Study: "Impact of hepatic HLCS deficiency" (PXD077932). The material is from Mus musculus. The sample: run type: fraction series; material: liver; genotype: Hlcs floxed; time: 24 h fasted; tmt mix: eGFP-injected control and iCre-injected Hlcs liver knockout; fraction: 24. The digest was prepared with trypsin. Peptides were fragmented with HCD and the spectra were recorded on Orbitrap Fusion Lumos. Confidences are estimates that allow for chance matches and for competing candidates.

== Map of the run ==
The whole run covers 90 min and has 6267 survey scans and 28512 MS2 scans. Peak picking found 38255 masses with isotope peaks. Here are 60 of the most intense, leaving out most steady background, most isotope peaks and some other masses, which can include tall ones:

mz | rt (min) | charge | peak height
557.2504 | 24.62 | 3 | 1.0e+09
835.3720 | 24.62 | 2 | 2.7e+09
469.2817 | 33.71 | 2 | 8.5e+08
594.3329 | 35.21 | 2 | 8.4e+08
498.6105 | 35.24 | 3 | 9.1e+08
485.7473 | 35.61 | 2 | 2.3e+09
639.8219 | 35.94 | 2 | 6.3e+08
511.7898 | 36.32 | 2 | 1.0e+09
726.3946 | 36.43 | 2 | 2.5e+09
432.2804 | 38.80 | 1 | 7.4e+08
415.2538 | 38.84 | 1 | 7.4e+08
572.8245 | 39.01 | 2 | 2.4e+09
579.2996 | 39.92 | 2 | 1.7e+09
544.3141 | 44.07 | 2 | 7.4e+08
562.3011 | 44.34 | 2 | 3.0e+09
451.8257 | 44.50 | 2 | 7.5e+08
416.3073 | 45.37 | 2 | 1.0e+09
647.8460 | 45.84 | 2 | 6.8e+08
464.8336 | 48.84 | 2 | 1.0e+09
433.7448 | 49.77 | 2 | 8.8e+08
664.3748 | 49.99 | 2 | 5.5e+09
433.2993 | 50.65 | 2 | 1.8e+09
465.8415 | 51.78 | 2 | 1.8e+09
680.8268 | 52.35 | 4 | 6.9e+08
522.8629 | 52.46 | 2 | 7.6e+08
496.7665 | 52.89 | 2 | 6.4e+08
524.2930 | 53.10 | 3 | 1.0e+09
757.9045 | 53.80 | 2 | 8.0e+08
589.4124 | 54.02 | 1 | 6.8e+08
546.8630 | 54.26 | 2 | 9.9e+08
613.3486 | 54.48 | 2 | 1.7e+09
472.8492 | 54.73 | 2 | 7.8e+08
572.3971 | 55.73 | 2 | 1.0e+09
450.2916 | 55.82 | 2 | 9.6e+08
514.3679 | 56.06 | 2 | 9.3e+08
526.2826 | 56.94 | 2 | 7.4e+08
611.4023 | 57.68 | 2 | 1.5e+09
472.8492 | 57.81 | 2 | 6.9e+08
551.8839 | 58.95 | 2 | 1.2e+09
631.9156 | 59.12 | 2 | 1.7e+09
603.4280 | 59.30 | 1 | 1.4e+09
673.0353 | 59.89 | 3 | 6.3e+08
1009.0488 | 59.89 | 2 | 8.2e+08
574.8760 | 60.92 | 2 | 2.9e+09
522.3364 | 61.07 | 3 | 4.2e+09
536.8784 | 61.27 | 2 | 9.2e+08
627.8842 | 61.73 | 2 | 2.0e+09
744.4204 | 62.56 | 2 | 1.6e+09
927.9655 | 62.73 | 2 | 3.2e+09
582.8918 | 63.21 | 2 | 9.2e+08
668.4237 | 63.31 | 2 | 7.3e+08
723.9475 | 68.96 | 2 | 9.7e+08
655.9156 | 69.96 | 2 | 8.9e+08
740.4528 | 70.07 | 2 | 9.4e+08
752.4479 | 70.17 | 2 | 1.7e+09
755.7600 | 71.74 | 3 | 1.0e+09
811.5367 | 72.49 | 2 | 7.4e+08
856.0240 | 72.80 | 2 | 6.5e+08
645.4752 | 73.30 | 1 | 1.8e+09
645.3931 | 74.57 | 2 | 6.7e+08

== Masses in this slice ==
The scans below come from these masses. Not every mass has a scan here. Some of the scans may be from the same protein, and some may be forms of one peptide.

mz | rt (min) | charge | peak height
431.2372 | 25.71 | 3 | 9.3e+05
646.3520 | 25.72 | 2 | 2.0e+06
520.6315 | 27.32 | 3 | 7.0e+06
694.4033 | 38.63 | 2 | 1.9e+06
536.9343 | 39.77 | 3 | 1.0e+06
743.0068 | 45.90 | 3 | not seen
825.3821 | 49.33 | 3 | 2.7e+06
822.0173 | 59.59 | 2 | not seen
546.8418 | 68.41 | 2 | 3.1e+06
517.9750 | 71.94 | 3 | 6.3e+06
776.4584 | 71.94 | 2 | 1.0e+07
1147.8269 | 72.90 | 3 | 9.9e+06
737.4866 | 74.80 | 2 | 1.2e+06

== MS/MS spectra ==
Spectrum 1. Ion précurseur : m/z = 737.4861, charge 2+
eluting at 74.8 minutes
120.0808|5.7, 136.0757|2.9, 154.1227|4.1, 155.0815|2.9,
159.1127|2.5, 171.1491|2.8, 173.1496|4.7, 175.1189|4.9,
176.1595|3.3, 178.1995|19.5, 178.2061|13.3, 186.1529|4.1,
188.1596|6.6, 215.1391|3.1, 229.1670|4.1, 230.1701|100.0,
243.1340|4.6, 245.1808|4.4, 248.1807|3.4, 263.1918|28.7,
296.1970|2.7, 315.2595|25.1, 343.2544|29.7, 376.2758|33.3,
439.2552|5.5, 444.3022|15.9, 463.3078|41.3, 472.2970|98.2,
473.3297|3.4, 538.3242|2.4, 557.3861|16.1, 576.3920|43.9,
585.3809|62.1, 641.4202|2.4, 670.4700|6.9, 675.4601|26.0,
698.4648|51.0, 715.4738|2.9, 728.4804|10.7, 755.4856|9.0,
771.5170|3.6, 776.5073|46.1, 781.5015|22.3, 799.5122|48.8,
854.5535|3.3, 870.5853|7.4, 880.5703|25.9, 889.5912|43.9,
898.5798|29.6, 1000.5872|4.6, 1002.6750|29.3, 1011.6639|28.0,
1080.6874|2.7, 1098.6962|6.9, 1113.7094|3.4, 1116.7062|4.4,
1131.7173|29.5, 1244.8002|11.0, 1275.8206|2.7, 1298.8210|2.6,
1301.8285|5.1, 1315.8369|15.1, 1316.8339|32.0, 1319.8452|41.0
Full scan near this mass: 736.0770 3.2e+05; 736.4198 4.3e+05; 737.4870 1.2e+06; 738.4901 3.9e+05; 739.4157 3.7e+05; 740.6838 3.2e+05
Matched peaks:
215.1391 LT internal
230.1701 cleaved tag
243.1340 EI internal
315.2595 a1
343.2544 b1
376.2758 y1
444.3022 a2
463.3078 y2
472.2970 b2
557.3861 a3
576.3920 y3
585.3809 b3
670.4700 a4
675.4601 y4
698.4648 b4
728.4804 precursor-H2O^2
771.5170 a5
776.5073 y5
781.5015 b5-H2O
799.5122 b5
870.5853 a6
880.5703 b6-H2O
889.5912 y6
898.5798 b6
1002.6750 y7
1011.6639 b7
1080.6874 b8-H2O
1098.6962 b8
1113.7094 y8-H2O
1131.7173 y8
Candidates, best first:
* (+229.16)-LEILTVLSK(+229.16): 99%
Protein: Peroxisomal ATPase PEX1 (Pex1, Q5BL07)

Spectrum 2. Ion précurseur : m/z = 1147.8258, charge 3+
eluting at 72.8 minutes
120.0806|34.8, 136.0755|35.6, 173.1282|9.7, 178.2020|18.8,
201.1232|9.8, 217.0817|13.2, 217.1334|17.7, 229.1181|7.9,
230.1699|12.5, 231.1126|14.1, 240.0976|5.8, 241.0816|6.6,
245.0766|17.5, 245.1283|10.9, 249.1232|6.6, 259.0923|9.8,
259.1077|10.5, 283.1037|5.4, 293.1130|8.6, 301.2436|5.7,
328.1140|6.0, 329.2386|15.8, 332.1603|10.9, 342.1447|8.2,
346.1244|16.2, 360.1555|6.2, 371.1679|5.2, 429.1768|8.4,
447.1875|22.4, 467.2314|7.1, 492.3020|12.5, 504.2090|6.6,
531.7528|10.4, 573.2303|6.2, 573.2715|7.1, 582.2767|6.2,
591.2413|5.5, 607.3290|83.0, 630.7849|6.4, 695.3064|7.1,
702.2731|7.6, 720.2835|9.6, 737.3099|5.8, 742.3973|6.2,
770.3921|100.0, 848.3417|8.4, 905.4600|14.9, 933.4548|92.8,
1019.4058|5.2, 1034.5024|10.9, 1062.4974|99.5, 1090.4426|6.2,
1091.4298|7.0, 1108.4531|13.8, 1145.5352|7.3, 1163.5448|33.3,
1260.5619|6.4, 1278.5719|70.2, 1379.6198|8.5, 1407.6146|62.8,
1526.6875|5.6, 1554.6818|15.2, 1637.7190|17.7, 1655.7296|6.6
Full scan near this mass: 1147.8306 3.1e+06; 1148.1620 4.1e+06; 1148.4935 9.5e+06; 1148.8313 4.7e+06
Matched peaks:
120.0806 Imm-F
136.0755 Imm-Y
173.1282 TV-CO internal
201.1232 TV internal
217.0817 TD internal
217.1334 PF-CO internal
229.1181 VE internal
230.1699 cleaved tag
231.1126 FT-H2O internal
241.0816 EE-H2O internal
245.0766 DE internal
245.1283 PF internal
249.1232 FT internal
259.0923 EE internal
293.1130 YE internal
301.2436 a1
328.1140 ETD-H2O internal
329.2386 b1
332.1603 PFS internal
346.1244 ETD internal
371.1679 y4-H2O
447.1875 PFSD internal
492.3020 b2
504.2090 PFSDG internal
591.2413 PFSDGS internal
607.3290 b3
742.3973 a4
770.3921 b4
905.4600 a5
933.4548 b5
1034.5024 a6
1062.4974 b6
1090.4426 y11-H2O
1091.4298 y11-NH3
1108.4531 y11
1145.5352 b7-H2O
1163.5448 b7
1260.5619 b8-H2O
1278.5719 b8
1379.6198 a9
1407.6146 b9
1526.6875 a10
1554.6818 b10
1637.7190 b11-H2O
1655.7296 b11
Candidates, best first:
* (+229.16)-VYDYYETDEFTVEEYSAPFSDGSEQGNA: 90%
Protein: Pregnancy zone protein (Pzp, Q61838)

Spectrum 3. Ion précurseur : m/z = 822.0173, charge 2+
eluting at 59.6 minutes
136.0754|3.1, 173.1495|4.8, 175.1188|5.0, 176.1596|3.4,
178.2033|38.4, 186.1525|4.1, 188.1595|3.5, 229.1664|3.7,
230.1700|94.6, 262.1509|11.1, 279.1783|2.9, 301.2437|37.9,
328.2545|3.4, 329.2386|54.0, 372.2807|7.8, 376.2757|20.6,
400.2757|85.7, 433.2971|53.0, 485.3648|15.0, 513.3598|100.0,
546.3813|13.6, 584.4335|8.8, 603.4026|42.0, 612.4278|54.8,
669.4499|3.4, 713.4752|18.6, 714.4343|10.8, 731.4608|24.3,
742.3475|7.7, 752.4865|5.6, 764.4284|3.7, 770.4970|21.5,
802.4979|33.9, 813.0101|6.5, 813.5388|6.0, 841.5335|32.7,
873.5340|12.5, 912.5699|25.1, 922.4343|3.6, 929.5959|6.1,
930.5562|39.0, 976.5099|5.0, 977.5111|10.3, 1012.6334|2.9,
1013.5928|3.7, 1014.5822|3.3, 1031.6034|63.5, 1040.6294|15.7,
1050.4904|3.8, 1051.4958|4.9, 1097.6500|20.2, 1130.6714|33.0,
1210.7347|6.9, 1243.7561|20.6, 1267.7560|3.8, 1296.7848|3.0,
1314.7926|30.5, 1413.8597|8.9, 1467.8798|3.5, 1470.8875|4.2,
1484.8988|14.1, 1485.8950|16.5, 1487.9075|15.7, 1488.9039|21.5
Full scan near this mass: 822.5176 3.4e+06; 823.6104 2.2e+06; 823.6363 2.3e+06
Matched peaks:
230.1700 cleaved tag
301.2437 a1
329.2386 b1
372.2807 a2
376.2757 y1
400.2757 b2
433.2971 y2
485.3648 a3
513.3598 b3
546.3813 y3
584.4335 a4
603.4026 y4
612.4278 b4
713.4752 b5
714.4343 y5-NH3
731.4608 y5
752.4865 b6-H2O
770.4970 b6
802.4979 y6
813.0101 precursor-H2O^2
813.5388 a7
841.5335 b7
873.5340 y7
912.5699 b8
930.5562 y8
1012.6334 a9
1013.5928 y9-H2O
1014.5822 y9-NH3
1031.6034 y9
1040.6294 b9
1097.6500 b10
1130.6714 y10
1210.7347 b11
1243.7561 y11
1267.7560 b12
1296.7848 y12-H2O
1314.7926 y12
Candidates, best first:
* (+229.16)-VALVTGAAQGIGK(+229.16): 99%
Protein: 15-hydroxyprostaglandin dehydrogenase [NAD(+)] (Hpgd, Q8VCC1)

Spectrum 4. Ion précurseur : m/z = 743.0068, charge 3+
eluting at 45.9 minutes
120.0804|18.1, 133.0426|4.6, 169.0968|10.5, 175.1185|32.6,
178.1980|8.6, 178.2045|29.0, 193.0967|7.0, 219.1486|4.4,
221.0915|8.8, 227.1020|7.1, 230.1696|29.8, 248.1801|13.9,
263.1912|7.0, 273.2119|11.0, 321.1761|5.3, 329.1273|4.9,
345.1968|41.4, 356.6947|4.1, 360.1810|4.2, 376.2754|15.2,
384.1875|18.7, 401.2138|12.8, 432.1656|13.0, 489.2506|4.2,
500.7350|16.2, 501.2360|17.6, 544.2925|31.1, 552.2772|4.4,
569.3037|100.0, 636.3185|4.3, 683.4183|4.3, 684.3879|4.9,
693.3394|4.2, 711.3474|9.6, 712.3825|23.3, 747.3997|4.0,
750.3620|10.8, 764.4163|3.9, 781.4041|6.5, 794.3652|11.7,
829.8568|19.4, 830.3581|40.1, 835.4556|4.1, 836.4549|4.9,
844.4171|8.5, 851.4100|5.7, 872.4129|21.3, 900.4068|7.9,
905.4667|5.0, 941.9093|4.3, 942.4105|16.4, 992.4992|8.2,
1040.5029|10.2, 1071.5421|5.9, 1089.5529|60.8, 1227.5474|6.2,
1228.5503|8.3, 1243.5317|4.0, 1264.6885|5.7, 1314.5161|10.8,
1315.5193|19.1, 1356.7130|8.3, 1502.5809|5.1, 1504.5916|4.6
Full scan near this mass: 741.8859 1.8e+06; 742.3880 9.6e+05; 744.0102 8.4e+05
Matched peaks:
120.0804 Imm-F
133.0426 Imm-C(cam)
175.1185 y1
230.1696 cleaved tag
345.1968 b1
384.1875 y3-NH3
401.2138 y3
432.1656 DC(+57.02)R internal
489.2506 b3
500.7350 y8^2
501.2360 y8^2 iso1
552.2772 y5-NH3
569.3037 y5
636.3185 b4
693.3394 b5
750.3620 b6
829.8568 b13^2
851.4100 b7
941.9093 y17^2
1227.5474 b10
1228.5503 b10 iso1
Candidates, best first:
* (+229.16)-N(+0.98)GSFGGTFNDC(+57.02)RDPAPER: 99%
Protein: A-kinase anchor protein 8 (Akap8, Q9DBR0)

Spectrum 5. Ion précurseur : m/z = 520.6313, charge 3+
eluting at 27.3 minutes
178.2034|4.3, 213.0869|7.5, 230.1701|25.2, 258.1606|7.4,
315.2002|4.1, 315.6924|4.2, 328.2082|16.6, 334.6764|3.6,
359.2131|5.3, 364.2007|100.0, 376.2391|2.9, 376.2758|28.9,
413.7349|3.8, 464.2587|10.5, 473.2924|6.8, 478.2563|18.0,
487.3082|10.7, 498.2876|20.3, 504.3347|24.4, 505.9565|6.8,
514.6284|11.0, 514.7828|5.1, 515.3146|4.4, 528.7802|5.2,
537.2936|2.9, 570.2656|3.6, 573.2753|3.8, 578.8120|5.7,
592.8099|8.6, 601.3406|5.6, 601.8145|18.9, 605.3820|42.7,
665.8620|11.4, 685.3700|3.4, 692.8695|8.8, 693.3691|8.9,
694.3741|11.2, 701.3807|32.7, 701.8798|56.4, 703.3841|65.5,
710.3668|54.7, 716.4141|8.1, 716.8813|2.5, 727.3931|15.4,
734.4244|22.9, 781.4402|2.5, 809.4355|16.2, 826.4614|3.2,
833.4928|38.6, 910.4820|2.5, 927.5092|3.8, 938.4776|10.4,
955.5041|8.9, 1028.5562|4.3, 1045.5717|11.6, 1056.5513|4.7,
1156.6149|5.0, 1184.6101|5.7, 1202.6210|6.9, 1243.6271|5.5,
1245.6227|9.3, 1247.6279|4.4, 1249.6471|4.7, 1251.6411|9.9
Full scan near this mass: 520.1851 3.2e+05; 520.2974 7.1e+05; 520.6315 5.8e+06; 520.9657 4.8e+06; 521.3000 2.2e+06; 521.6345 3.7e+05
Matched peaks:
213.0869 PD internal
230.1701 cleaved tag
258.1606 b2^2
359.2131 b1
364.2007 b4^2
376.2758 y1
413.7349 b5^2
478.2563 b6^2
487.3082 y2-NH3
498.2876 b2-NH3
504.3347 y2
514.6284 precursor-H2O^3
515.3146 b2
528.7802 b7^2
592.8099 b8^2
601.3406 y8^2
605.3820 y3
710.3668 b4-NH3
716.4141 y4-H2O
727.3931 b4
734.4244 y4
809.4355 b5-NH3
826.4614 b5
833.4928 y5
927.5092 a6
938.4776 b6-NH3
955.5041 b6
1028.5562 a7
1045.5717 y7
1056.5513 b7
1156.6149 a8
1184.6101 b8
Candidates, best first:
* (+229.16)-ERPDVETQK(+229.16): 99%
Protein: Ubiquitin carboxyl-terminal hydrolase 4 (Usp4, P35123)

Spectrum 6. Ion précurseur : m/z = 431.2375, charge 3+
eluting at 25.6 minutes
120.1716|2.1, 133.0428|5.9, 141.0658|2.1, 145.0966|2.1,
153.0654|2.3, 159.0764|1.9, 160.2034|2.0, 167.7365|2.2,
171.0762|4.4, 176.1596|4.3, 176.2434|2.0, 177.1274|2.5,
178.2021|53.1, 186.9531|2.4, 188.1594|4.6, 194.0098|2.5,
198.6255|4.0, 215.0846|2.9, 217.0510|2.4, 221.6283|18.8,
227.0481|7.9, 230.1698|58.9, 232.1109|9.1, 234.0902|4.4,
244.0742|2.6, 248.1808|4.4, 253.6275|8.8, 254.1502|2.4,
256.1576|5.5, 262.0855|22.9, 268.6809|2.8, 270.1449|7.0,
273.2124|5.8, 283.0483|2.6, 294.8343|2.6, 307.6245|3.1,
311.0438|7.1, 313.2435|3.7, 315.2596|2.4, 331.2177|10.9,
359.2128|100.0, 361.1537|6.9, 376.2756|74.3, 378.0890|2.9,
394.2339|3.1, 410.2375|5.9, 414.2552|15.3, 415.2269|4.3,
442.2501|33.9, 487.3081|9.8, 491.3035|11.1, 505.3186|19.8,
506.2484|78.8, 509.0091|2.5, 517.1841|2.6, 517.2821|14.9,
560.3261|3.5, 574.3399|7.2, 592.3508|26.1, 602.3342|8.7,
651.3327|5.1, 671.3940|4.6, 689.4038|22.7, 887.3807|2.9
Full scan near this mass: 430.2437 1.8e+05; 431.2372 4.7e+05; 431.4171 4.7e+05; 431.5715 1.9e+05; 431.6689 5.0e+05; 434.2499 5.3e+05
Matched peaks:
230.1698 cleaved tag
331.2177 a1
359.2128 b1
376.2756 y1
442.2501 b2-CH4SO
487.3081 y2-H2O
505.3186 y2
506.2484 b2
574.3399 y3-H2O
592.3508 y3
671.3940 y4-H2O
689.4038 y4
Candidates, best first:
* (+229.16)-EM(+15.99)PPSEK(+229.16): 99%
Protein: ATP-binding cassette sub-family F member 2 (Abcf2, Q99LE6)

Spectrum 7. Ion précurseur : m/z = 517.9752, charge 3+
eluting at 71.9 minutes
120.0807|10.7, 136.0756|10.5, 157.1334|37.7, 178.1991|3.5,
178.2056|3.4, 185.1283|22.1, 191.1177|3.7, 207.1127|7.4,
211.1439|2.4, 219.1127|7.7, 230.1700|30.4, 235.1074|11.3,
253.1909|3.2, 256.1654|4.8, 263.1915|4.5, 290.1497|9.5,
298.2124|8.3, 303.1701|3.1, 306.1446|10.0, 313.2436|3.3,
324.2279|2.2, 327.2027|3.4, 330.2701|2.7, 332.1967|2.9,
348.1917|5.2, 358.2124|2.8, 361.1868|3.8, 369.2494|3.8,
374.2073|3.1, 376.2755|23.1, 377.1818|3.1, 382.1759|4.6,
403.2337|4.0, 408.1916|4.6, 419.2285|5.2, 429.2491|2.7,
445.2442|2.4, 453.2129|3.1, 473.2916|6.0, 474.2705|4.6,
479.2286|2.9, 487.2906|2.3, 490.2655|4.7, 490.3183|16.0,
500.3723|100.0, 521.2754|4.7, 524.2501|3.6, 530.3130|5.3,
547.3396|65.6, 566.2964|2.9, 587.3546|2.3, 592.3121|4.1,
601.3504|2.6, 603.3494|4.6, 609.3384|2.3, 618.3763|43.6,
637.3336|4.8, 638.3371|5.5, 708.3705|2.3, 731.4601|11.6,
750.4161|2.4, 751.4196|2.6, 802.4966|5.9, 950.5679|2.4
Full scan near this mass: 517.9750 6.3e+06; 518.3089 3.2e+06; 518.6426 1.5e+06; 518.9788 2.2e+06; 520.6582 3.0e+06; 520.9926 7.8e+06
Matched peaks:
120.0807 Imm-F
136.0756 Imm-Y
157.1334 a2
185.1283 b2
191.1177 AF-CO internal
207.1127 AY-CO internal
219.1127 AF internal
230.1700 cleaved tag
235.1074 AY internal
256.1654 ALA internal
290.1497 AFA internal
298.2124 b3
306.1446 AYA internal
332.1967 FAL internal
348.1917 LAY internal
369.2494 b4
376.2755 y1
382.1759 YAF internal
403.2337 AFAL internal
419.2285 LAYA internal
453.2129 AYAF internal
473.2916 y2-NH3
490.3183 y2
530.3130 y3-NH3
547.3396 y3
601.3504 y4-NH3
603.3494 b6
618.3763 y4
731.4601 y5
750.4161 b7
802.4966 y6
Candidates, best first:
* ALLAYAFALAGNK(+229.16): 99%
Protein: Pregnancy zone protein (Pzp, Q61838)

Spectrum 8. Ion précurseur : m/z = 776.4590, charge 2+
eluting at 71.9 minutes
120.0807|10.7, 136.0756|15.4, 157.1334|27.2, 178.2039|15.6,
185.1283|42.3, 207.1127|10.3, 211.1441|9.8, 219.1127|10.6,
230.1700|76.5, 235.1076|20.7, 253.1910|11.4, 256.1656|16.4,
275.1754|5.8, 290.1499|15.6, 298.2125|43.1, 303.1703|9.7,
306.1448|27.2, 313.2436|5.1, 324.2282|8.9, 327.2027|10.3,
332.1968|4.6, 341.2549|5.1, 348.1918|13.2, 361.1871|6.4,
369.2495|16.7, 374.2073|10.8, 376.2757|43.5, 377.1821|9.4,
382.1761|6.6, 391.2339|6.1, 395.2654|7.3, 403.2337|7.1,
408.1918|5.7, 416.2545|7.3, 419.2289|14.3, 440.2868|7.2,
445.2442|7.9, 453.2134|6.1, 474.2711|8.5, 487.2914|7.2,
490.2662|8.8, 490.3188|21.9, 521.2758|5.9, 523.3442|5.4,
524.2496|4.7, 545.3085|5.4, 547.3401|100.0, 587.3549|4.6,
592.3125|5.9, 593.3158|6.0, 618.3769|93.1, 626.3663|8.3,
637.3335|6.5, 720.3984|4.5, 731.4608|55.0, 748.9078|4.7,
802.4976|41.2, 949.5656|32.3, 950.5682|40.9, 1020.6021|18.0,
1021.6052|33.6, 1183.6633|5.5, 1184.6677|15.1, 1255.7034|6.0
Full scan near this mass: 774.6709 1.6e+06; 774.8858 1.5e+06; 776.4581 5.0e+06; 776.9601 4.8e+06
Same neutral mass as scan 7, in a different charge state and at about the same time. The peaks in common include scan 7's b3, b4, y1, y2, y3, y4, y5 and y6.
Matched peaks:
120.0807 Imm-F
136.0756 Imm-Y
157.1334 a2
185.1283 b2
207.1127 AY-CO internal
219.1127 AF internal
230.1700 cleaved tag
235.1076 AY internal
256.1656 ALA internal
290.1499 AFA internal
298.2125 b3
306.1448 AYA internal
332.1968 FAL internal
341.2549 a4
348.1918 LAY internal
369.2495 b4
376.2757 y1
382.1761 YAF internal
403.2337 AFAL internal
419.2289 LAYA internal
453.2134 AYAF internal
490.3188 y2
547.3401 y3
618.3769 y4
731.4608 y5
802.4976 y6
949.5656 y7
1020.6021 y8
1183.6633 y9
Candidates, best first:
* ALLAYAFALAGNK(+229.16): 99%
Protein: Pregnancy zone protein (Pzp, Q61838)

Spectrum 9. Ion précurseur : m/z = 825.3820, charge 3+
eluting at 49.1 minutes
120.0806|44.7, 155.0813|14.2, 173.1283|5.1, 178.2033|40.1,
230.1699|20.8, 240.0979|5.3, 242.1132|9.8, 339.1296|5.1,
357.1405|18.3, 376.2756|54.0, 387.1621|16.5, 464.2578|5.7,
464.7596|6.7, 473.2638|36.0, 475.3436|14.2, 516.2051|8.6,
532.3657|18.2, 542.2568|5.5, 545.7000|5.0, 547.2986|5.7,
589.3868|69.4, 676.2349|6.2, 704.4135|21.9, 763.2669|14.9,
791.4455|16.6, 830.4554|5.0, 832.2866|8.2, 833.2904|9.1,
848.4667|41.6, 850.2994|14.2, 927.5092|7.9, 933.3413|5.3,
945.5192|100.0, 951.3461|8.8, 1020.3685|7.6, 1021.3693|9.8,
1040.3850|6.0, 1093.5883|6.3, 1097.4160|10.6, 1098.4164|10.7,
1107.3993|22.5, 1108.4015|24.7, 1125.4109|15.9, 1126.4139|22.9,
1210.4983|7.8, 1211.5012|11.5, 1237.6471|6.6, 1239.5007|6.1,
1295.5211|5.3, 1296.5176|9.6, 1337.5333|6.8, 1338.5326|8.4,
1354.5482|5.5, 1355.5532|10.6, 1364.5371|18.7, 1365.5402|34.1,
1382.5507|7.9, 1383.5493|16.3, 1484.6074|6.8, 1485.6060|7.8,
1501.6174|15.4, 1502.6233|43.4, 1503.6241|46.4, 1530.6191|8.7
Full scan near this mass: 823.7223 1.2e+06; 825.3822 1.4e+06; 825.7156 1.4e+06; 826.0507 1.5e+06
Matched peaks:
120.0806 Imm-F
155.0813 PG internal
230.1699 cleaved tag
242.1132 PGS internal
357.1405 PGSD internal
376.2756 y1
387.1621 b3
464.2578 y8-H2O^2
464.7596 y8-H2O^2 iso1
473.2638 y8^2
475.3436 y2
516.2051 b4
532.3657 y3
589.3868 y4
676.2349 b5
704.4135 y5
763.2669 b6
791.4455 y6
830.4554 y7-H2O
832.2866 b7-H2O
848.4667 y7
850.2994 b7
927.5092 y8-H2O
933.3413 b8-H2O
945.5192 y8
951.3461 b8
1020.3685 b9-H2O
1097.4160 a10
1098.4164 a10 iso1
1107.3993 b10-H2O
1108.4015 b10-H2O iso1
1125.4109 b10
1295.5211 b12
1354.5482 a13
1364.5371 b13-H2O
1382.5507 b13
Candidates, best first:
* RDDEC(+57.02)SSTSSLGSFPGSDGGVK(+229.16): 99%
Protein: Ubiquitin carboxyl-terminal hydrolase 4 (Usp4, P35123)

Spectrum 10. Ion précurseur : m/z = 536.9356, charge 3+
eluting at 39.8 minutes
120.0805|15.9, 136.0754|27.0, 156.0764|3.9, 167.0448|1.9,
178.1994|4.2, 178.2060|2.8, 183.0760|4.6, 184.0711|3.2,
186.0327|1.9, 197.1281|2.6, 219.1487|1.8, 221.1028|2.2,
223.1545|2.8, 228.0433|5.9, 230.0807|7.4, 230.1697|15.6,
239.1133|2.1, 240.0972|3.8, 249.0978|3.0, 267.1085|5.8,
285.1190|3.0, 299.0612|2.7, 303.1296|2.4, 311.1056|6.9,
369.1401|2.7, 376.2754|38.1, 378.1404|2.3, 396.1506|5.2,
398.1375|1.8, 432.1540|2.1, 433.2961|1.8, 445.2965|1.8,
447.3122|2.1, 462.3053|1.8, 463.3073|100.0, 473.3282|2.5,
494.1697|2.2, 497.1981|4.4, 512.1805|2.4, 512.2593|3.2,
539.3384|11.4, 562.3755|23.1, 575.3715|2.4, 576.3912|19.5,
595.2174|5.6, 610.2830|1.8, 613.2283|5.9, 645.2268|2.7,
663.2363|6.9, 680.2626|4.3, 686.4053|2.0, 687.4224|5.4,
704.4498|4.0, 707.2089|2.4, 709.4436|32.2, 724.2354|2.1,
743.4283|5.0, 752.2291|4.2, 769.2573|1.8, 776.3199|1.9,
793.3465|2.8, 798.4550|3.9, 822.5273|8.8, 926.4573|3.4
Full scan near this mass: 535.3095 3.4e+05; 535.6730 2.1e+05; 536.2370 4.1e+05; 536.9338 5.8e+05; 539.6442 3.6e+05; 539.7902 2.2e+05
Matched peaks:
136.0754 Imm-Y
223.1545 y2-H2O^2
230.1697 cleaved tag
285.1190 SNT-H2O internal
303.1296 SNT internal
311.1056 b2
376.2754 y1
398.1375 b3
445.2965 y2-H2O
463.3073 y2
494.1697 b4-H2O
512.1805 b4
576.3912 y3
595.2174 b5-H2O
613.2283 b5
687.4224 y4-NH3
704.4498 y4
Candidates, best first:
* YM(+15.99)SNTYEQLSK(+229.16): 90%
Protein: Ubiquitin carboxyl-terminal hydrolase 4 (Usp4, P35123)

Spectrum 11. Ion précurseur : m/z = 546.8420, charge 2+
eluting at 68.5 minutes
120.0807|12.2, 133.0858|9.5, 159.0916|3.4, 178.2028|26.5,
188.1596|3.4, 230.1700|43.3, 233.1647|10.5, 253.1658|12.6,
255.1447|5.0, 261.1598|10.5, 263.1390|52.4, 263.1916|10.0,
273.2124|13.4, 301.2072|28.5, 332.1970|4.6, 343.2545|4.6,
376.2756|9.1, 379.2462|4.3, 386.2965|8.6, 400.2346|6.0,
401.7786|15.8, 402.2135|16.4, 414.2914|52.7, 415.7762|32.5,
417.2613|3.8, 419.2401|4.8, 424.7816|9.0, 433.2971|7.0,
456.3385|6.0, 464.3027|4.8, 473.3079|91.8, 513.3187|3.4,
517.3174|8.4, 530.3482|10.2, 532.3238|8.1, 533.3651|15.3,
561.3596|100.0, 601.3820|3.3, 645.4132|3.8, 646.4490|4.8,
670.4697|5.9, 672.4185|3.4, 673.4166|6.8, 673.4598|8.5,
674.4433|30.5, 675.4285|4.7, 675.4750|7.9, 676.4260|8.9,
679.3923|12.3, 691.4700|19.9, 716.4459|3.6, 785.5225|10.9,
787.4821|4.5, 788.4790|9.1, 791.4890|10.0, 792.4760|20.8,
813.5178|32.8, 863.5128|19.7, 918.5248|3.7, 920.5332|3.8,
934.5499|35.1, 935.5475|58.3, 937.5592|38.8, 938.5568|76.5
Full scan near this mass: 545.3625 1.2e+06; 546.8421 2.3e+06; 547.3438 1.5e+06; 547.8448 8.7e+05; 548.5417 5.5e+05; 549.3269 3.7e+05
Matched peaks:
120.0807 Imm-F
230.1700 cleaved tag
263.1390 y2
273.2124 a1
301.2072 b1
386.2965 a2
402.2135 y3-NH3
414.2914 b2
415.7762 b5^2
417.2613 FIR internal
419.2401 y3
464.3027 b6^2
530.3482 LFIR internal
532.3238 y4
533.3651 a3
561.3596 b3
646.4490 a4
674.4433 b4
679.3923 y5
792.4760 y6
813.5178 b5-NH3
Candidates, best first:
* (+229.16)-ALFIRPF: 99%
Protein: ATP-binding cassette sub-family F member 2 (Abcf2, Q99LE6)

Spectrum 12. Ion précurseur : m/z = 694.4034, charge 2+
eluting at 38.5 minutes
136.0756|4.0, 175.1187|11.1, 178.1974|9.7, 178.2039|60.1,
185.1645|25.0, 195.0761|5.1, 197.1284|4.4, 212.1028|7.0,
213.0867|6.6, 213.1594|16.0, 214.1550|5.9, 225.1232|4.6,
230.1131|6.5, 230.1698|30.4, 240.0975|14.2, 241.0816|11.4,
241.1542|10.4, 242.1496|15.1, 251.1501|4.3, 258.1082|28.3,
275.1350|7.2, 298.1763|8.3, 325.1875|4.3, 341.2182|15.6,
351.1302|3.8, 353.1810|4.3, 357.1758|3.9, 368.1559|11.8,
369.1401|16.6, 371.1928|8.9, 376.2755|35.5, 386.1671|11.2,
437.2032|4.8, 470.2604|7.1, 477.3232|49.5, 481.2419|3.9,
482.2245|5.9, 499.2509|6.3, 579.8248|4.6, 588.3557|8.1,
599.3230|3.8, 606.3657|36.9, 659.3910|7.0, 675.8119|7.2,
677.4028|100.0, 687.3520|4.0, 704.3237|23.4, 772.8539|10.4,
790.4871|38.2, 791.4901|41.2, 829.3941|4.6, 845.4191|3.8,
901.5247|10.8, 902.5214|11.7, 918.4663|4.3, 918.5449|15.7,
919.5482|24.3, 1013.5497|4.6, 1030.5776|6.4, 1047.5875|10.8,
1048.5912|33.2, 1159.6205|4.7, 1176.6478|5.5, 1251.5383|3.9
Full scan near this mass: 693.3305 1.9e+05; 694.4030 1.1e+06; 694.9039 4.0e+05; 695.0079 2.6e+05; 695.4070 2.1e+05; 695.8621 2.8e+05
Matched peaks:
185.1645 a2
213.1594 b2
214.1550 LQ-CO internal
230.1131 QE-CO internal
230.1698 cleaved tag
240.0975 QE-H2O internal
242.1496 LQ internal
258.1082 QE internal
341.2182 b3
353.1810 LQE-H2O internal
368.1559 QEQ-H2O internal
371.1928 LQE internal
376.2755 y1
386.1671 QEQ internal
470.2604 b4
477.3232 y2
499.2509 LQEQ internal
588.3557 y3-H2O
606.3657 y3
659.3910 y4-H2O
677.4028 y4
790.4871 y5
901.5247 y6-NH3
902.5214 y6-NH3 iso1
918.5449 y6
1047.5875 y7
Candidates, best first:
* VLQEQIAETK(+229.16): 99%
Protein: GRIP and coiled-coil domain-containing protein 1 (Gcc1, Q9D4H2)

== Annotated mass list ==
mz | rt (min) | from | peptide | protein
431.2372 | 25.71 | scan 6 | (+229.16)-EM(+15.99)PPSEK(+229.16) | Abcf2
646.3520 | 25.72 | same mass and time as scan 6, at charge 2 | (+229.16)-EM(+15.99)PPSEK(+229.16) | Abcf2
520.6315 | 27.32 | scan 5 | (+229.16)-ERPDVETQK(+229.16) | Usp4
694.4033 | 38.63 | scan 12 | VLQEQIAETK(+229.16) | Gcc1
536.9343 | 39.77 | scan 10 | YM(+15.99)SNTYEQLSK(+229.16) | Usp4
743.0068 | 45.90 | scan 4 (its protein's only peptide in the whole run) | (+229.16)-N(+0.98)GSFGGTFNDC(+57.02)RDPAPER | Akap8 (rests on one peptide)
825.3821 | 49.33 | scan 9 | RDDEC(+57.02)SSTSSLGSFPGSDGGVK(+229.16) | Usp4
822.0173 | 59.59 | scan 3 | (+229.16)-VALVTGAAQGIGK(+229.16) | Hpgd
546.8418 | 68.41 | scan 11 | (+229.16)-ALFIRPF | Abcf2
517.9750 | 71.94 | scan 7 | ALLAYAFALAGNK(+229.16) | Pzp
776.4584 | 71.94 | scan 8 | ALLAYAFALAGNK(+229.16) | Pzp
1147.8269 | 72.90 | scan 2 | (+229.16)-VYDYYETDEFTVEEYSAPFSDGSEQGNA | Pzp
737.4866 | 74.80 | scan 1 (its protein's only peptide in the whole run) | (+229.16)-LEILTVLSK(+229.16) | Pex1 (rests on one peptide)

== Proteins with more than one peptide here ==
- Scans 2, 7 and 8: 2 peptides of Pregnancy zone protein (Pzp, Q61838). These scans cover residues 1160-1172 and 1468-1495 of its 1495 residues.
- Scans 5, 9 and 10: 3 peptides of Ubiquitin carboxyl-terminal hydrolase 4 (Usp4, P35123). These scans cover residues 9-17, 187-197 and 922-943 of its 962 residues.
- Scans 6 and 11: 2 peptides of ATP-binding cassette sub-family F member 2 (Abcf2, Q99LE6). These scans cover residues 155-161 and 247-253 of its 628 residues.